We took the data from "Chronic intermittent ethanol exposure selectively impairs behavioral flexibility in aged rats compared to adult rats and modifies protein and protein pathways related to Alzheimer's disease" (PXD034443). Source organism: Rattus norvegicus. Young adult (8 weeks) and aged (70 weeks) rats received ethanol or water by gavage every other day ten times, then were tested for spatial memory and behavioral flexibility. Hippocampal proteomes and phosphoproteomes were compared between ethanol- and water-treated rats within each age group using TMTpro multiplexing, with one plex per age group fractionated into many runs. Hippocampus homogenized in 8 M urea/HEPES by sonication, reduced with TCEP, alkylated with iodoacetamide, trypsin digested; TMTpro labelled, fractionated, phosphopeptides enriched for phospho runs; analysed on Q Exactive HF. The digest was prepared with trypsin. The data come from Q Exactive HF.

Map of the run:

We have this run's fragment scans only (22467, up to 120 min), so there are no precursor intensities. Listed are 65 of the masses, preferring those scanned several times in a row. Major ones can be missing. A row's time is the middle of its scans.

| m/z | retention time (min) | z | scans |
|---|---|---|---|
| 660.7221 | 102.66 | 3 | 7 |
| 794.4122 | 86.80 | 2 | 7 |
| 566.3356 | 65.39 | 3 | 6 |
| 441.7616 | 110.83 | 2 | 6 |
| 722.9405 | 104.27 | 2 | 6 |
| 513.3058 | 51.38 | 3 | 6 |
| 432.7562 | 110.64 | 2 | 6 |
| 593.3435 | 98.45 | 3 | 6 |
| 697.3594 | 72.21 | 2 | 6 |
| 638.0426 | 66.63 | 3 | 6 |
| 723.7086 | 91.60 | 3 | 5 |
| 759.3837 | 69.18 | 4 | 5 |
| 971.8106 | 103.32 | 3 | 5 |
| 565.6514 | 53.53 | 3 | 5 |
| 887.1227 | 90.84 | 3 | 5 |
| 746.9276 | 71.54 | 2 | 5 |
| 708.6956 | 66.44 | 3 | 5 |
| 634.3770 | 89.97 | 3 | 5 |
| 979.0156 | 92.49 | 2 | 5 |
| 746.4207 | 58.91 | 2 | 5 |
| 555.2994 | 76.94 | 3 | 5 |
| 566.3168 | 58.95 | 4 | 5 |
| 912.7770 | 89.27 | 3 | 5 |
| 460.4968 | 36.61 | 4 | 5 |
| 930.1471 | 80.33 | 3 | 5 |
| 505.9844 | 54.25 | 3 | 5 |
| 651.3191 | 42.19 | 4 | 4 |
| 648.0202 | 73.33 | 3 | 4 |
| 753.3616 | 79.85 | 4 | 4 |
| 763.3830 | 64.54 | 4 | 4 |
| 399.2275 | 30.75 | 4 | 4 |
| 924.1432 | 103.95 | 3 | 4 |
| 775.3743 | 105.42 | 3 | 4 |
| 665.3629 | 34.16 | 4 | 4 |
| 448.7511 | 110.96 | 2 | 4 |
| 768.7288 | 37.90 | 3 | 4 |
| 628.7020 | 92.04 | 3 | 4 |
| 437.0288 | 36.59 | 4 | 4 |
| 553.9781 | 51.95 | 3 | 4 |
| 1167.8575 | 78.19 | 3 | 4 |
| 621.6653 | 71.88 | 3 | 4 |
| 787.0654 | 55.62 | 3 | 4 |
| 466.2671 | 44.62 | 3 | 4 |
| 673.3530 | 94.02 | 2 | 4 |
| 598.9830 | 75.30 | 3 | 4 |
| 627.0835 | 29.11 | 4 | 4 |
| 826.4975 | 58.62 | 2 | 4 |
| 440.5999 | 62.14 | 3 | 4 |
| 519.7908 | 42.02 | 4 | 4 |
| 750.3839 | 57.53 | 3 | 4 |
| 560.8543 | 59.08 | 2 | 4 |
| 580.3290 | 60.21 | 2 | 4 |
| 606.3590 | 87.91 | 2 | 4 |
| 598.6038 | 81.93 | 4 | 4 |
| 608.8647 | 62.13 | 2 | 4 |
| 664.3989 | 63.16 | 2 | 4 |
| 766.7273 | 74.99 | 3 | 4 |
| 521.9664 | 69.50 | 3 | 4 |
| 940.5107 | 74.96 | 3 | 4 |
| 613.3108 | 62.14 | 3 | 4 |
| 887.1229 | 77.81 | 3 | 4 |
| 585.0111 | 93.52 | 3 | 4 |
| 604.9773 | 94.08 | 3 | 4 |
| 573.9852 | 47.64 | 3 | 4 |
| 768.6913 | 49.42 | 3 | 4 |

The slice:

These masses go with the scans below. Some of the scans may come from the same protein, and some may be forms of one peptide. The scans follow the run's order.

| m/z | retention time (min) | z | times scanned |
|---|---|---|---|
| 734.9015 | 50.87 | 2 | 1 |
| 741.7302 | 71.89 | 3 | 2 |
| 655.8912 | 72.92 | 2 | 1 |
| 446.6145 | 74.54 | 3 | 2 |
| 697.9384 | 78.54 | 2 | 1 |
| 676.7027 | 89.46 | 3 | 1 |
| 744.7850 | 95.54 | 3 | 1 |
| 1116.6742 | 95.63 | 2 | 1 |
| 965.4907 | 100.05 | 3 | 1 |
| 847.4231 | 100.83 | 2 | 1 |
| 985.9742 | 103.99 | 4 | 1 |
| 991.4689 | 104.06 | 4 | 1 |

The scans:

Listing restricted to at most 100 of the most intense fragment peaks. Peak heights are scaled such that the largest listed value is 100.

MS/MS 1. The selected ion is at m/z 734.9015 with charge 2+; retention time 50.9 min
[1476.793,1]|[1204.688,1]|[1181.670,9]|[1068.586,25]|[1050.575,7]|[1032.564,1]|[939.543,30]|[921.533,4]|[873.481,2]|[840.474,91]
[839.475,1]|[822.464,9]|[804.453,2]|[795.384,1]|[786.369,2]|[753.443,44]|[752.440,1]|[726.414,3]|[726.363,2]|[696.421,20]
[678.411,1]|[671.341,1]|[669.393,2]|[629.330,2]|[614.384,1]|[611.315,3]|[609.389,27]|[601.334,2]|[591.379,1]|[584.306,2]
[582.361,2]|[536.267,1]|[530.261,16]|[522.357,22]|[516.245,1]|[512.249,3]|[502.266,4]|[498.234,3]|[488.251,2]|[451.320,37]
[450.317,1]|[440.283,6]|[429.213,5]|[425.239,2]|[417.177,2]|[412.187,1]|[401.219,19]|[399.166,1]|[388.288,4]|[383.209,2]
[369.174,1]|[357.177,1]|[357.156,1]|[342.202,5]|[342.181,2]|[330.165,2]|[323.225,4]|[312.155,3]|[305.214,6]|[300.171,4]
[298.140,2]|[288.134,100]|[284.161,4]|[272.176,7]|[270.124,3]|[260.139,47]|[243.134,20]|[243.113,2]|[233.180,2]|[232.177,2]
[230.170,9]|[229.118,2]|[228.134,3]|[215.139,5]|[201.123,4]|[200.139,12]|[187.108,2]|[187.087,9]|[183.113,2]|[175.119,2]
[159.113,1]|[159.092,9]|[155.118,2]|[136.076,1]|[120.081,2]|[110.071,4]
Proposed sequence: TWIEVSGSSAK(+304.21)
Certainty: very high
Interpreted peaks: {"imm(W)": 159.09, "int(VS-CO)": 159.11, "int(VS)": 187.11, "int(EV-CO)": 201.12, "int(IE-CO)": 215.14, "int(EV)": 229.12, "int(IE)": 243.13, "a2": 260.14, "b2-H2O": 270.12, "int(WI-CO)": 272.18, "b2": 288.13, "int(WI)": 300.17, "whole tag": 305.21, "int(IEV)": 342.20, "b3-H2O": 383.21, "b3": 401.22, "int(WIE)": 429.21, "y1": 451.32, "a4": 502.27, "b4-H2O": 512.25, "y2": 522.36, "b4": 530.26, "y3-H2O": 591.38, "a5": 601.33, "y3": 609.39, "b5-H2O": 611.32, "b5": 629.33, "y4-H2O": 678.41, "y4": 696.42, "y5": 753.44, "y6-H2O": 822.46, "y6": 840.47, "y7-H2O": 921.53, "y7": 939.54, "y8-H2O": 1050.58, "y8": 1068.59, "y9": 1181.67}

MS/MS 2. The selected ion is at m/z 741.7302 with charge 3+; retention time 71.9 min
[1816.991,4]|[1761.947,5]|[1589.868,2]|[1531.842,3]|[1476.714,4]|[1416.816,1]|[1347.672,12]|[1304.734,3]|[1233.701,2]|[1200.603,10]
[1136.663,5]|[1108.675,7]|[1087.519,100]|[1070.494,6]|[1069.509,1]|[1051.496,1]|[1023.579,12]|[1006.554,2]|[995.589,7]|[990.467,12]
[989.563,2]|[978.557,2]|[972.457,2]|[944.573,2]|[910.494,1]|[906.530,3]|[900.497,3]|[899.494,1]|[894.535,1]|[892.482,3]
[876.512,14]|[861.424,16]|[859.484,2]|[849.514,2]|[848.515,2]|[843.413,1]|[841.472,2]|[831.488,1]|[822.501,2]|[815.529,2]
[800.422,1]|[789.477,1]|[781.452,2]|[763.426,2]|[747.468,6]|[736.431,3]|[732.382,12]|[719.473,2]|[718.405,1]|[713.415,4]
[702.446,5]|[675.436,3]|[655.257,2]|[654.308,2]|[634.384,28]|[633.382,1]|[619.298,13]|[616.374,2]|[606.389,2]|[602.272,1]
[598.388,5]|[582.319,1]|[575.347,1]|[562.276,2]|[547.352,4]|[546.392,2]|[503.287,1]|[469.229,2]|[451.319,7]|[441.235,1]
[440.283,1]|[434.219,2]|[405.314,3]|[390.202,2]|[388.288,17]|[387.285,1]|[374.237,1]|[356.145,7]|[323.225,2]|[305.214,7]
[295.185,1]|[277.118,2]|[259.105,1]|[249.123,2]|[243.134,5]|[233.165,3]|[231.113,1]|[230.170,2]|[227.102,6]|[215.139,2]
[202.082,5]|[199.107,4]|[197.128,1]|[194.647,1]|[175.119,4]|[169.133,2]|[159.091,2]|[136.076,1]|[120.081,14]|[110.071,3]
Proposed sequence: SNK(+304.21)LEFLPEEIGQMQR
Certainty: very high
Interpreted peaks: {"imm(F)": 120.08, "y1": 175.12, "int(PE-CO)": 199.11, "b2": 202.08, "int(LE-CO)": 215.14, "int(PE)": 227.10, "int(LE)": 243.13, "int(EF-CO)": 249.12, "int(EF-H2O)": 259.11, "int(EF)": 277.12, "whole tag": 305.21, "int(PEE)": 356.15, "b4²⁺": 374.24, "int(LEF)": 390.20, "y3": 434.22, "int(LPEE)": 469.23, "b6-H2O²⁺": 503.29, "int(K(+304.21)L)": 546.39, "int(NK(+304.21))": 547.35, "y4": 562.28, "y5-NH3": 602.27, "a3": 606.39, "b3-H2O": 616.37, "y5": 619.30, "b3": 634.38, "int(PEEIGQ)": 654.31, "int(K(+304.21)LE)": 675.44, "a4": 719.47, "y6": 732.38, "b4": 747.47, "int(NK(+304.21)LE)": 789.48, "int(K(+304.21)LEF)": 822.50, "y7-H2O": 843.41, "a5": 848.52, "b5-NH3": 859.48, "y7": 861.42, "b5": 876.51, "y8-H2O": 972.46, "y8": 990.47, "a6": 995.59, "b6-NH3": 1006.55, "b6": 1023.58, "y9-H2O": 1069.51, "y9-NH3": 1070.49, "y9": 1087.52, "a7": 1108.68, "b7": 1136.66, "y10": 1200.60, "y11": 1347.67, "y12": 1476.71}

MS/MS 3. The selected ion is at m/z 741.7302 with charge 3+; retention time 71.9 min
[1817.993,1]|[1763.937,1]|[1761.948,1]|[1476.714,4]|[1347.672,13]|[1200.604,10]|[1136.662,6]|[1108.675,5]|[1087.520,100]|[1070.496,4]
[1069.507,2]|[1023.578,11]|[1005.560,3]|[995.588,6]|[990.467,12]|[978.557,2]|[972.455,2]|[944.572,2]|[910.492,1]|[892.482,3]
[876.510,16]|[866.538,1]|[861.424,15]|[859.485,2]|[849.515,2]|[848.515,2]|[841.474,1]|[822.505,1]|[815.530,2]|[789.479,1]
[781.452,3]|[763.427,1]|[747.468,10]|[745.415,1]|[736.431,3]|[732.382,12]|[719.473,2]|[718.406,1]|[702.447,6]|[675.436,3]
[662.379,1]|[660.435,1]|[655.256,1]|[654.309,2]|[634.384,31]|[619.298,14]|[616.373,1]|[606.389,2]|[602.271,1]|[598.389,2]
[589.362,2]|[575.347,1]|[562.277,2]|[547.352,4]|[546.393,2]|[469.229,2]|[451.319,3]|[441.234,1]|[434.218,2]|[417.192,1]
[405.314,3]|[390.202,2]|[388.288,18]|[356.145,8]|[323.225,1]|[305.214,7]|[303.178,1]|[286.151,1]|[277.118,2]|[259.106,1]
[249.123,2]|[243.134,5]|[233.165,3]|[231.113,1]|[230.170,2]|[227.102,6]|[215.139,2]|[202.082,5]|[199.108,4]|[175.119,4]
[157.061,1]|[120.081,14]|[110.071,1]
The same precursor as scan 2 and at about the same time. The peaks in common include scan 2's y5, y6, y7, y8, y9, y10, y11 and y12.
Proposed sequence: SNK(+304.21)LEFLPEEIGQMQR
Certainty: very high
Interpreted peaks: {"imm(F)": 120.08, "y1": 175.12, "int(PE-CO)": 199.11, "b2": 202.08, "int(LE-CO)": 215.14, "int(PE)": 227.10, "int(LE)": 243.13, "int(EF-CO)": 249.12, "int(EF-H2O)": 259.11, "int(EF)": 277.12, "y2-NH3": 286.15, "y2": 303.18, "whole tag": 305.21, "int(PEE)": 356.15, "int(LEF)": 390.20, "y3-NH3": 417.19, "y3": 434.22, "int(LPEE)": 469.23, "int(K(+304.21)L)": 546.39, "int(NK(+304.21))": 547.35, "y4": 562.28, "y5-NH3": 602.27, "a3": 606.39, "b3-H2O": 616.37, "y5": 619.30, "b3": 634.38, "int(PEEIGQ)": 654.31, "int(NK(+304.21)L)": 660.44, "int(K(+304.21)LE)": 675.44, "a4": 719.47, "y6": 732.38, "b4": 747.47, "int(NK(+304.21)LE)": 789.48, "int(K(+304.21)LEF)": 822.51, "a5": 848.52, "a5 iso1": 849.52, "b5-NH3": 859.49, "y7": 861.42, "b5": 876.51, "y8-H2O": 972.46, "y8": 990.47, "a6": 995.59, "b6-H2O": 1005.56, "b6": 1023.58, "y9-H2O": 1069.51, "y9-NH3": 1070.50, "y9": 1087.52, "a7": 1108.68, "b7": 1136.66, "y10": 1200.60, "y11": 1347.67, "y12": 1476.71}

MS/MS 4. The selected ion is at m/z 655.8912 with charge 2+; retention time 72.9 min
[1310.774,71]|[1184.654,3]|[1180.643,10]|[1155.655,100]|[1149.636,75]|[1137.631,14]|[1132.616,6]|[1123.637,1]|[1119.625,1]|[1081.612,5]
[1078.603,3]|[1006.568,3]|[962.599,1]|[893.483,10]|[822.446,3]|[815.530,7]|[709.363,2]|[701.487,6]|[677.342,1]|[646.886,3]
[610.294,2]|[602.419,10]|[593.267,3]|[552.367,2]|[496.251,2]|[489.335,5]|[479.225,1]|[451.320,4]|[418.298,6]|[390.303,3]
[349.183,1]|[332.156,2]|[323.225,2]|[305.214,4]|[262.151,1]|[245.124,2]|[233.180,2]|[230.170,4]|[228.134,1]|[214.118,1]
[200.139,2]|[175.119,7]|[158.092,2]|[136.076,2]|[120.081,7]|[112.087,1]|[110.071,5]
Proposed sequence: (+304.21)-LALVNFSSR
Certainty: very high
Interpreted peaks: {"imm(R-NH3)": 112.09, "imm(F)": 120.08, "y1-NH3": 158.09, "y1": 175.12, "y2-NH3": 245.12, "y2": 262.15, "whole tag": 305.21, "y3-NH3": 332.16, "y3": 349.18, "a1": 390.30, "b1": 418.30, "y4-NH3": 479.23, "b2": 489.34, "y4": 496.25, "y5-NH3": 593.27, "b3": 602.42, "y5": 610.29, "p-H2O²⁺": 646.89, "b4": 701.49, "y6": 709.36, "b5": 815.53, "y7": 822.45, "y8": 893.48, "b6": 962.60, "p": 1310.77}

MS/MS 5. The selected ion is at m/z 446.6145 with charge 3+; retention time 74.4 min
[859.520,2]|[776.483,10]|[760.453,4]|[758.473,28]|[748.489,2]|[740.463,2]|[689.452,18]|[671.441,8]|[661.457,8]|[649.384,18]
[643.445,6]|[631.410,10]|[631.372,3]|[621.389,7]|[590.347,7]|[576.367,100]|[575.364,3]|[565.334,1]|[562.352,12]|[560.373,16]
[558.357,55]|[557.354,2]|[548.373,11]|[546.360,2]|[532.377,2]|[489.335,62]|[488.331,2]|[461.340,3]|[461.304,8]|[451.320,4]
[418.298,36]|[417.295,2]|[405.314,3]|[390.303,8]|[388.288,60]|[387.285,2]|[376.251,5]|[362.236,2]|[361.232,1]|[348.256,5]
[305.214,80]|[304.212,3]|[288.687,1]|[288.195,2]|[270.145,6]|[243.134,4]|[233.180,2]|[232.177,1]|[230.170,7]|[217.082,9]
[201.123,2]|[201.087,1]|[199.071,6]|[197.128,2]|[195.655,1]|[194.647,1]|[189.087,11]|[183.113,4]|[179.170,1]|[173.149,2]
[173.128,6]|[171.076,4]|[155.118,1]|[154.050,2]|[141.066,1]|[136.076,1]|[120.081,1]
Proposed sequence: (+304.21)-LGDSIPK(+304.21)
Certainty: low
Competing matches: (+304.21)-IGSDPLK(+304.21) - very low
More than one sequence is compatible with the scan.
Interpreted peaks for the leading candidate: {"whole tag": 305.21, "a1": 390.30, "b1": 418.30, "y1": 451.32, "y2": 548.37, "a3": 562.35, "b3": 590.35, "y3-H2O": 643.45, "y3": 661.46, "y4": 748.49}

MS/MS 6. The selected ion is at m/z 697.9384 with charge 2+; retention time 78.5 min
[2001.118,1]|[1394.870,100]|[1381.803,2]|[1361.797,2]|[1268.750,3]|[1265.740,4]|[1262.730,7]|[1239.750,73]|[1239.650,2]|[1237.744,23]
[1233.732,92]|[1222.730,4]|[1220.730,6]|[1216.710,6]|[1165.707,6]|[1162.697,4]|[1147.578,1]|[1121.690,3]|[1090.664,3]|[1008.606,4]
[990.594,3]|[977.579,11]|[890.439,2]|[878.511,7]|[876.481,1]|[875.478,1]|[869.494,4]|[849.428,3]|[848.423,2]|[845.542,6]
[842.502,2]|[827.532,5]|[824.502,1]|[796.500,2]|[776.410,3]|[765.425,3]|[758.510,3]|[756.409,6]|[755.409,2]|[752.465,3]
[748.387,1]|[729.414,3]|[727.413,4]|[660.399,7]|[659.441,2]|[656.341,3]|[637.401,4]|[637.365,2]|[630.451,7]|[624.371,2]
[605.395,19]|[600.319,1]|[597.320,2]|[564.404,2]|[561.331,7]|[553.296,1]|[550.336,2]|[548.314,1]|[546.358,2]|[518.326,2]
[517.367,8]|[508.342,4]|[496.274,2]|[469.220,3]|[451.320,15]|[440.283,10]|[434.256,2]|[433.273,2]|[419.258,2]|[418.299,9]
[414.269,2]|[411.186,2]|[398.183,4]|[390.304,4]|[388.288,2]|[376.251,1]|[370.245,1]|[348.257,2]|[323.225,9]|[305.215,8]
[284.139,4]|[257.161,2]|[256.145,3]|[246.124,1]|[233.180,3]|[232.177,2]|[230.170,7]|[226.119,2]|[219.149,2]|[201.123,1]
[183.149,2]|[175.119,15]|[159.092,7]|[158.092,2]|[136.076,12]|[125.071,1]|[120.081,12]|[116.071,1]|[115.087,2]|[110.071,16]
Proposed sequence: (+304.21)-LVIQSYLVR
Certainty: very high
Interpreted peaks: {"imm(Y)": 136.08, "y1-NH3": 158.09, "y1": 175.12, "y2-NH3": 257.16, "whole tag": 305.22, "y3-NH3": 370.25, "a1": 390.30, "b1": 418.30, "b2": 517.37, "y4": 550.34, "b3": 630.45, "y5": 637.37, "b4": 758.51, "y6": 765.43, "b5-H2O": 827.53, "b5": 845.54, "y7": 878.51, "y8": 977.58, "b6-H2O": 990.59, "b6": 1008.61, "b7": 1121.69, "p": 1394.87}
Further peaks fit a co-eluting peptide: (+304.21)-MYGVLPWNAFPGK(+304.21) [z=3] - y1 451.32, y2 508.34, y3 605.40, b3 656.34, y4 752.47, b4 755.41

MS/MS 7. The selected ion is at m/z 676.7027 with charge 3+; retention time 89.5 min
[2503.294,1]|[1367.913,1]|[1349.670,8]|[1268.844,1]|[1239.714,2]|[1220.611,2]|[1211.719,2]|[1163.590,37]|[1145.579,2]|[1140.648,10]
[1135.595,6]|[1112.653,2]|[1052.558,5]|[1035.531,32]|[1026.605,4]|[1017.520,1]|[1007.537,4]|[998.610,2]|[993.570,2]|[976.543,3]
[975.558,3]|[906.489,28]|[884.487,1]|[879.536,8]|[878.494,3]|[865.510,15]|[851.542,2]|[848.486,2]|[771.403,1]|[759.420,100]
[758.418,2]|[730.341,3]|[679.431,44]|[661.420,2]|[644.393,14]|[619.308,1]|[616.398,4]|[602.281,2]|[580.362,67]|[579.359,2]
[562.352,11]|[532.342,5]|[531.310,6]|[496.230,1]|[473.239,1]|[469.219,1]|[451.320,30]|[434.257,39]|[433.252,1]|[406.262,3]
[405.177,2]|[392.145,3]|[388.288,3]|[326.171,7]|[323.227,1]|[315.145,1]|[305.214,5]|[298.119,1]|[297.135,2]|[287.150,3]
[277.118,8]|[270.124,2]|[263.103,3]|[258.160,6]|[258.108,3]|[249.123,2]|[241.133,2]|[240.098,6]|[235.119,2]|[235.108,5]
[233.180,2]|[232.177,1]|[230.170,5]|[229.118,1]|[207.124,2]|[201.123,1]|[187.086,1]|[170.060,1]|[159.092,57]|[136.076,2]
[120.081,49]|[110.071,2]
Proposed sequence: (+304.21)-EPLDFEQWVEK(+304.21)
Certainty: very high
Interpreted peaks: {"imm(F)": 120.08, "imm(W)": 159.09, "int(LD-CO)": 201.12, "int(LD)": 229.12, "int(DF-CO)": 235.11, "int(EQ-H2O)": 240.10, "int(FE-CO)": 249.12, "int(EQ)": 258.11, "int(DF)": 263.10, "int(FE)": 277.12, "int(QW-CO)": 287.15, "whole tag": 305.21, "int(QW)": 315.15, "int(PLD)": 326.17, "int(DFE)": 392.15, "int(FEQ)": 405.18, "a1": 406.26, "b1": 434.26, "y1": 451.32, "int(PLDF)": 473.24, "b2": 531.31, "y2-H2O": 562.35, "y2": 580.36, "int(PLDFE)": 602.28, "a3": 616.40, "b3": 644.39, "y3-H2O": 661.42, "y3": 679.43, "int(PLDFEQ)": 730.34, "b4": 759.42, "y4-NH3": 848.49, "y4": 865.51, "a5": 878.49, "b5": 906.49, "y5-H2O": 975.56, "y5-NH3": 976.54, "y5": 993.57, "a6": 1007.54, "b6-H2O": 1017.52, "b6": 1035.53, "a7": 1135.60, "b7-H2O": 1145.58, "b7": 1163.59, "b8": 1349.67}

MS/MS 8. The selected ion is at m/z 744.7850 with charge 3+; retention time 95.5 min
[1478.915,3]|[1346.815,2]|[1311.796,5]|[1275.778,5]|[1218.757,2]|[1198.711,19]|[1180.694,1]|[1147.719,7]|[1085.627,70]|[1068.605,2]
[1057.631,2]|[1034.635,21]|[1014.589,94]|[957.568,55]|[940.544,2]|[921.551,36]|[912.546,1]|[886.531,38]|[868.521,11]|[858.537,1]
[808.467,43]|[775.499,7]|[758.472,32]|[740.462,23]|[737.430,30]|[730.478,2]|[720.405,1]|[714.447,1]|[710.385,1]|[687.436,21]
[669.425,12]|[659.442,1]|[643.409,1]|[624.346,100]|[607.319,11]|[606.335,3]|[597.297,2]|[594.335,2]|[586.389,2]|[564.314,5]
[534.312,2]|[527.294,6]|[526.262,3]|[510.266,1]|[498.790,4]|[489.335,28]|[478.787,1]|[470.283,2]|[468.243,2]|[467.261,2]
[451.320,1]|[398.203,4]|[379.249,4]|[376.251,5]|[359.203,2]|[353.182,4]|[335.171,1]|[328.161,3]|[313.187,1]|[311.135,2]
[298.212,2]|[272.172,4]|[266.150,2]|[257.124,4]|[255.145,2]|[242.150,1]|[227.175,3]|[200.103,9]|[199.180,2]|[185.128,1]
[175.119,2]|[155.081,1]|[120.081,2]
Proposed sequence: (+304.21)-ALPTAQAGALLLALPPASPR
Certainty: very high
Interpreted peaks: {"y1": 175.12, "int(AL)": 185.13, "int(LL-CO)": 199.18, "int(AQ)": 200.10, "int(LL)": 227.18, "int(GAL)": 242.15, "y2-NH3": 255.15, "int(QAG)": 257.12, "int(PPA)": 266.15, "y2": 272.17, "int(ALL)": 298.21, "int(AGAL)": 313.19, "int(AQAG)": 328.16, "int(PPAS)": 353.18, "y3": 359.20, "b1": 376.25, "int(PTAQ)": 398.20, "b2": 489.34, "y5-NH3": 510.27, "int(PTAQAG)": 526.26, "y5": 527.29, "b3": 586.39, "y6-H2O": 606.34, "y6-NH3": 607.32, "y6": 624.35, "a4": 659.44, "b4-H2O": 669.43, "b4": 687.44, "y7-NH3": 720.41, "a5": 730.48, "y7": 737.43, "b5-H2O": 740.46, "b5": 758.47, "y8": 808.47, "a6": 858.54, "b6-H2O": 868.52, "b6": 886.53, "y9": 921.55, "b7-NH3": 940.54, "b7": 957.57, "b8": 1014.59, "y10": 1034.64, "a9": 1057.63, "b9-NH3": 1068.61, "b9": 1085.63, "y11": 1147.72, "b10-H2O": 1180.69, "b10": 1198.71, "y12": 1218.76, "y13": 1275.78, "b11": 1311.80, "y14": 1346.82}

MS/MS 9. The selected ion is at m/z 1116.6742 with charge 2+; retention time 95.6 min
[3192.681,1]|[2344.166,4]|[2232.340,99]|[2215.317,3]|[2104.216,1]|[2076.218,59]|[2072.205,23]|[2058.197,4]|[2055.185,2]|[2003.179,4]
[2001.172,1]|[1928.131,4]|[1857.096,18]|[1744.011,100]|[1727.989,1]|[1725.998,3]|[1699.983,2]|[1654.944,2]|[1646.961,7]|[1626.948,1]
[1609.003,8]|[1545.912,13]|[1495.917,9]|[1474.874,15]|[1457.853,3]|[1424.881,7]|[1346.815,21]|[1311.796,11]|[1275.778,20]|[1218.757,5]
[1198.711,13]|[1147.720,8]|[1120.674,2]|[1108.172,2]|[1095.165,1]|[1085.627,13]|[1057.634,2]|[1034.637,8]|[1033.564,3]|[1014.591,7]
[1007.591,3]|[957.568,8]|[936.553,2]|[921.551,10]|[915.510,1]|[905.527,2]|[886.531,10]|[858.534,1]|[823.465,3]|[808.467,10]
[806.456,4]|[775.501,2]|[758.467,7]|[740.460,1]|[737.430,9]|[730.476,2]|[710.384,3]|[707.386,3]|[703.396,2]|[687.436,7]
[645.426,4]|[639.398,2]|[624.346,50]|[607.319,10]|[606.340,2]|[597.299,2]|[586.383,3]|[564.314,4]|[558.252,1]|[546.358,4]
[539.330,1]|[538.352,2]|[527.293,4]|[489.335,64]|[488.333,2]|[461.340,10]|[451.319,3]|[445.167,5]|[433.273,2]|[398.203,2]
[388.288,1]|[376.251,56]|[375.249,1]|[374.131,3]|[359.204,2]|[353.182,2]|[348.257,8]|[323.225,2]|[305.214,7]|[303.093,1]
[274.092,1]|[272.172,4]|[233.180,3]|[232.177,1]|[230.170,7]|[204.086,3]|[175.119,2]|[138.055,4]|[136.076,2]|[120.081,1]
The same neutral mass as scan 8, in a different charge state and at about the same time. The peaks in common include that scan's y7, y8, y9, y10, y11, y12, y13 and y14.
Proposed sequence: (+304.21)-ALPTAQAGALLLALPPASPR
Certainty: very high
Interpreted peaks: {"y1": 175.12, "y2": 272.17, "whole tag": 305.21, "a1": 348.26, "int(PPAS)": 353.18, "y3": 359.20, "b1": 376.25, "int(PTAQ)": 398.20, "a2": 461.34, "b2": 489.34, "y5": 527.29, "b3": 586.38, "y6-H2O": 606.34, "y6-NH3": 607.32, "y6": 624.35, "b4": 687.44, "a5": 730.48, "y7": 737.43, "b5-H2O": 740.46, "b5": 758.47, "y8": 808.47, "a6": 858.53, "b6": 886.53, "y9": 921.55, "b7": 957.57, "b8": 1014.59, "y10": 1034.64, "a9": 1057.63, "b9": 1085.63, "y11": 1147.72, "b10": 1198.71, "y12": 1218.76, "y13": 1275.78, "b11": 1311.80, "y14": 1346.82, "b12": 1424.88, "y15-NH3": 1457.85, "y15": 1474.87, "b13": 1495.92, "y16": 1545.91, "b14": 1609.00, "y17": 1646.96, "y18-H2O": 1726.00, "y18": 1744.01, "y19": 1857.10, "p": 2232.34}

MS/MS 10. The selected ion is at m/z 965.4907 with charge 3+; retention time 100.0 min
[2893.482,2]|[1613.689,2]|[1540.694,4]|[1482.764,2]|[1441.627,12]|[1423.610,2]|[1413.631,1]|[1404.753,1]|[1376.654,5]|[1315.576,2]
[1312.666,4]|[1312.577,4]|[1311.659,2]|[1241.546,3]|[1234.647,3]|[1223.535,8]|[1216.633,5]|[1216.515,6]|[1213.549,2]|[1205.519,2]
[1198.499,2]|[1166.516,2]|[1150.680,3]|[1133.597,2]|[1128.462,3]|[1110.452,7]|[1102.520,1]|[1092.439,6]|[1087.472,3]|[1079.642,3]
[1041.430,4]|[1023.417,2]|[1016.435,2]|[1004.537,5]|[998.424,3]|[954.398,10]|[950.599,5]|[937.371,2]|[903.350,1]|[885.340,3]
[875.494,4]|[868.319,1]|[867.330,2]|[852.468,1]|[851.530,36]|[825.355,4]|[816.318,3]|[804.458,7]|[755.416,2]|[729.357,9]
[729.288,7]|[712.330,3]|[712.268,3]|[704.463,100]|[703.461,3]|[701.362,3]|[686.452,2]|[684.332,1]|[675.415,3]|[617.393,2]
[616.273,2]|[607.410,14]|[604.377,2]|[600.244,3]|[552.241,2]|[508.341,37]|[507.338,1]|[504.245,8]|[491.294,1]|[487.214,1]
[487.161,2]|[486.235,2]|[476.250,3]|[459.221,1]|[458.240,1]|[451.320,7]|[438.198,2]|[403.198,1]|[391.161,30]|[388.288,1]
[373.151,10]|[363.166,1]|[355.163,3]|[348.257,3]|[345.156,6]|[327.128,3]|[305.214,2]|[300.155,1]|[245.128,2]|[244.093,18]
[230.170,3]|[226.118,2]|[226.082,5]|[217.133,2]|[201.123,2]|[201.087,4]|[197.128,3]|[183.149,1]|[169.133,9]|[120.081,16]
Proposed sequence: ENFLPGAPDNC(+57.02)LESSLAEVFPVGK(+304.21)
Certainty: very high
Interpreted peaks: {"imm(F)": 120.08, "int(PV-CO)": 169.13, "int(PV)": 197.13, "int(AE)": 201.09, "int(SL)": 201.12, "int(FP-CO)": 217.13, "b2-H2O": 226.08, "int(PGA)": 226.12, "b2": 244.09, "int(FP)": 245.13, "int(AEV)": 300.16, "whole tag": 305.21, "int(PDN)": 327.13, "a3": 363.17, "b3-H2O": 373.15, "b3": 391.16, "int(PGAPD)": 438.20, "y1": 451.32, "a4": 476.25, "b4-H2O": 486.24, "int(PDNC(+57.02))": 487.16, "b4-NH3": 487.21, "b4": 504.25, "y2": 508.34, "int(PGAPDN)": 552.24, "int(PDNC(+57.02)L)": 600.24, "y3": 607.41, "y4-H2O": 686.45, "a7": 701.36, "y4": 704.46, "b7-NH3": 712.33, "int(PDNC(+57.02)LE)": 729.29, "b7": 729.36, "y5": 851.53, "y6": 950.60, "y7": 1079.64, "y8": 1150.68, "b15-H2O": 1613.69}

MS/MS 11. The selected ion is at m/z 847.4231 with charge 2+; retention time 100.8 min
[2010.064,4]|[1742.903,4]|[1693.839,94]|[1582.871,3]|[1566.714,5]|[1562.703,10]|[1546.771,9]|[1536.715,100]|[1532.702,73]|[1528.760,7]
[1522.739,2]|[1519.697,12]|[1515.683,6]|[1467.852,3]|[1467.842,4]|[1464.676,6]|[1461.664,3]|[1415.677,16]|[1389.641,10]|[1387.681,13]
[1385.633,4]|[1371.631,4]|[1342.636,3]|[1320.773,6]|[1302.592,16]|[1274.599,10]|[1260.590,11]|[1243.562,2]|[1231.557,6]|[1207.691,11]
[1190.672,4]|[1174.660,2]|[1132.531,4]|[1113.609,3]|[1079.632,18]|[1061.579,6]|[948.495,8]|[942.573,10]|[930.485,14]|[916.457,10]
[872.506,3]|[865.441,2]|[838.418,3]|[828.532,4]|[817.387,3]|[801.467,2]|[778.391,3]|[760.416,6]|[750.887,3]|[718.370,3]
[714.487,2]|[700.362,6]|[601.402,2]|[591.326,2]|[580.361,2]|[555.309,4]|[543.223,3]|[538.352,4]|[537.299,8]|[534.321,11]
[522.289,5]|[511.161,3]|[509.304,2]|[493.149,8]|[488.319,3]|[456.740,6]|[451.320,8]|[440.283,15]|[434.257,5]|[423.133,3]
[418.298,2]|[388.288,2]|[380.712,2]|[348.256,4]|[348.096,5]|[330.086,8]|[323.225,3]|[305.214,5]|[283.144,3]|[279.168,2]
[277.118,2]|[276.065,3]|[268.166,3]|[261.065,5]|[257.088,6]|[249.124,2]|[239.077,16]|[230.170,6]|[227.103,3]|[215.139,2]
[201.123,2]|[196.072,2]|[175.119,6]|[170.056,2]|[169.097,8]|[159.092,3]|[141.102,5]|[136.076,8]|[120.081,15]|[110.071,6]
Proposed sequence: no confident match

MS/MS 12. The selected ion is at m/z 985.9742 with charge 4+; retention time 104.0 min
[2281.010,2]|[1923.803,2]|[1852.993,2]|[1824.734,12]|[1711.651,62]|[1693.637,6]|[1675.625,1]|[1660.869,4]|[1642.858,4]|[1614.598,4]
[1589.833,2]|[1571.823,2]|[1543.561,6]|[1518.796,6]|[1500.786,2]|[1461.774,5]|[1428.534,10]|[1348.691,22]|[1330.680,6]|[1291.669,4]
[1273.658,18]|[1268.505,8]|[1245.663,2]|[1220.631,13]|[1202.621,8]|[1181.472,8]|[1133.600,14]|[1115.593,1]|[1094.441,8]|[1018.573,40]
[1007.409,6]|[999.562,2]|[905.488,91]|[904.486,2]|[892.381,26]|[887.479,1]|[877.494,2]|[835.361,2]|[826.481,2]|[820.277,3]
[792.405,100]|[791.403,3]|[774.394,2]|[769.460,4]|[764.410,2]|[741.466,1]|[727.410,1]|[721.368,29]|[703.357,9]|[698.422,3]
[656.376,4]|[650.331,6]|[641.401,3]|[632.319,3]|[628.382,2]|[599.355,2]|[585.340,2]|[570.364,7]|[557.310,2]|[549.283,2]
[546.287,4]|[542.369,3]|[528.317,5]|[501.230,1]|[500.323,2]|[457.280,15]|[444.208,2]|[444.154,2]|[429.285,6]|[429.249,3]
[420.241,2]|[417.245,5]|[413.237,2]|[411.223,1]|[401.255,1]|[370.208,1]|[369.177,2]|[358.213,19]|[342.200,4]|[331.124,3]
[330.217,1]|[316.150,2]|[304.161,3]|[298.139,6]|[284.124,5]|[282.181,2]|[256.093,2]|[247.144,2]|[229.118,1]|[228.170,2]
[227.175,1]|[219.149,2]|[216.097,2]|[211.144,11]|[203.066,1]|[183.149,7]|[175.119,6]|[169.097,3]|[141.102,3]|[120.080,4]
Proposed sequence: (+304.21)-DETAALLDSAGLGAAPLFVLPADC(+57.02)SSSDGC(+57.02)EELER
Certainty: very high
Interpreted peaks: {"imm(F)": 120.08, "int(AP-CO)": 141.10, "int(AP)": 169.10, "y1": 175.12, "int(PL-CO)": 183.15, "int(DS)": 203.07, "int(PL)": 211.14, "int(SAG)": 216.10, "int(FV-CO)": 219.15, "int(LL)": 227.18, "int(LD)": 229.12, "int(FV)": 247.14, "int(APL)": 282.18, "int(PAD)": 284.12, "int(LDS-H2O)": 298.14, "y2": 304.16, "int(LDS)": 316.15, "int(DSAG)": 331.12, "int(LLD)": 342.20, "int(PLF)": 358.21, "int(ALLD)": 413.24, "y3": 417.25, "b1": 420.24, "int(APLF)": 429.25, "int(PADC(+57.02))": 444.15, "int(PLFV)": 457.28, "y4": 546.29, "b2": 549.28, "int(PLFVL)": 570.36, "b3-H2O": 632.32, "b3": 650.33, "b4-H2O": 703.36, "b4": 721.37, "a5": 764.41, "b5-H2O": 774.39, "b5": 792.41, "y6": 835.36, "a6": 877.49, "b6-H2O": 887.48, "y7": 892.38, "b6": 905.49, "y8": 1007.41, "b7": 1018.57, "y9": 1094.44, "b8-H2O": 1115.59, "b8": 1133.60, "y10": 1181.47, "b9-H2O": 1202.62, "b9": 1220.63, "y11": 1268.51, "b10-H2O": 1273.66, "b10": 1291.67, "b11-H2O": 1330.68, "b11": 1348.69, "y12": 1428.53, "b12": 1461.77, "b13-H2O": 1500.79, "b13": 1518.80, "y13": 1543.56, "b14-H2O": 1571.82, "b14": 1589.83, "y14": 1614.60, "b15-H2O": 1642.86, "b15": 1660.87, "y15-H2O": 1693.64, "y15": 1711.65, "y16": 1824.73, "b17-H2O": 1852.99, "y17": 1923.80, "y20": 2281.01}

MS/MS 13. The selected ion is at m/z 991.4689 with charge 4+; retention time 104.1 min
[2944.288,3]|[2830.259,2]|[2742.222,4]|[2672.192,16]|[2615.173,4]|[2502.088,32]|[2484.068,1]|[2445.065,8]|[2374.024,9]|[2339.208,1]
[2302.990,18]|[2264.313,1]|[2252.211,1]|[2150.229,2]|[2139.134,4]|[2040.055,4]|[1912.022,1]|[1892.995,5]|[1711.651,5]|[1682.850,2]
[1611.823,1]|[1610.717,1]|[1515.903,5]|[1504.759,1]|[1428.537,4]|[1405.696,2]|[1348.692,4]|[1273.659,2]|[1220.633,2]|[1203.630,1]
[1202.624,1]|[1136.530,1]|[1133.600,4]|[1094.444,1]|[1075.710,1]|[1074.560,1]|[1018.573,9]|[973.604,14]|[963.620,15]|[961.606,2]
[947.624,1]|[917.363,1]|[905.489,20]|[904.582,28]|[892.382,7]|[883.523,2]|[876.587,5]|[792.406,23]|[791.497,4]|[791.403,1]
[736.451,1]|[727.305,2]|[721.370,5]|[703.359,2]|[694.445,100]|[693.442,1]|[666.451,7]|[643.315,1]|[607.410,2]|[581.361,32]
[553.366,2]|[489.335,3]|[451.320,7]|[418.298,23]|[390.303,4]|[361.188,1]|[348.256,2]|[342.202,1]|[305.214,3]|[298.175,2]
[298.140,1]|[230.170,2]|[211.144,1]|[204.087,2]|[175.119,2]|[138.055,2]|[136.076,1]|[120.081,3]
Proposed sequence: unidentified

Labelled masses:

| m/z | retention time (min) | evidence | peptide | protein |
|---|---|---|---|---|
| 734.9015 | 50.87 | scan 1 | TWIEVSGSSAK(+304.21) | Sec61a1 |
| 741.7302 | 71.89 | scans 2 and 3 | SNK(+304.21)LEFLPEEIGQMQR | Lrrc7 |
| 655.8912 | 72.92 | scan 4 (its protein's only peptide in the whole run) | (+304.21)-LALVNFSSR | Gatc (rests on one peptide) |
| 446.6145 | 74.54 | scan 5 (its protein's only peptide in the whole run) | (+304.21)-LGDSIPK(+304.21) (uncertain) | Kif1b, if the peptide is right (rests on one peptide) |
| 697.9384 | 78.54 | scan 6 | (+304.21)-LVIQSYLVR | Ift25 |
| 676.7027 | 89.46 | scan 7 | (+304.21)-EPLDFEQWVEK(+304.21) | Ift25 |
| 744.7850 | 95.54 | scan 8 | (+304.21)-ALPTAQAGALLLALPPASPR | Irgq |
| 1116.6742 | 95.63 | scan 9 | (+304.21)-ALPTAQAGALLLALPPASPR | Irgq |
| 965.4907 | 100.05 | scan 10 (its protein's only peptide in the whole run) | ENFLPGAPDNC(+57.02)LESSLAEVFPVGK(+304.21) | Tigar (rests on one peptide) |
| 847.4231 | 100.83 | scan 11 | unknown | - |
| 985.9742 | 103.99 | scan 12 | (+304.21)-DETAALLDSAGLGAAPLFVLPADC(+57.02)SSSDGC(+57.02)EELER | Irgq |
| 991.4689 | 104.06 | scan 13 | unknown | - |

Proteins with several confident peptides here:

- Scans 6 and 7: 2 peptides of Intraflagellar transport 25 (Ift25, B1WC57). These scans cover residues 147-155 and 166-176 of its 228 residues.
- Scans 8, 9 and 12: 2 peptides of Immunity-related GTPase Q (Irgq, A0ABK0M2S5). These scans cover residues 249-283 and 529-548 of its 703 residues.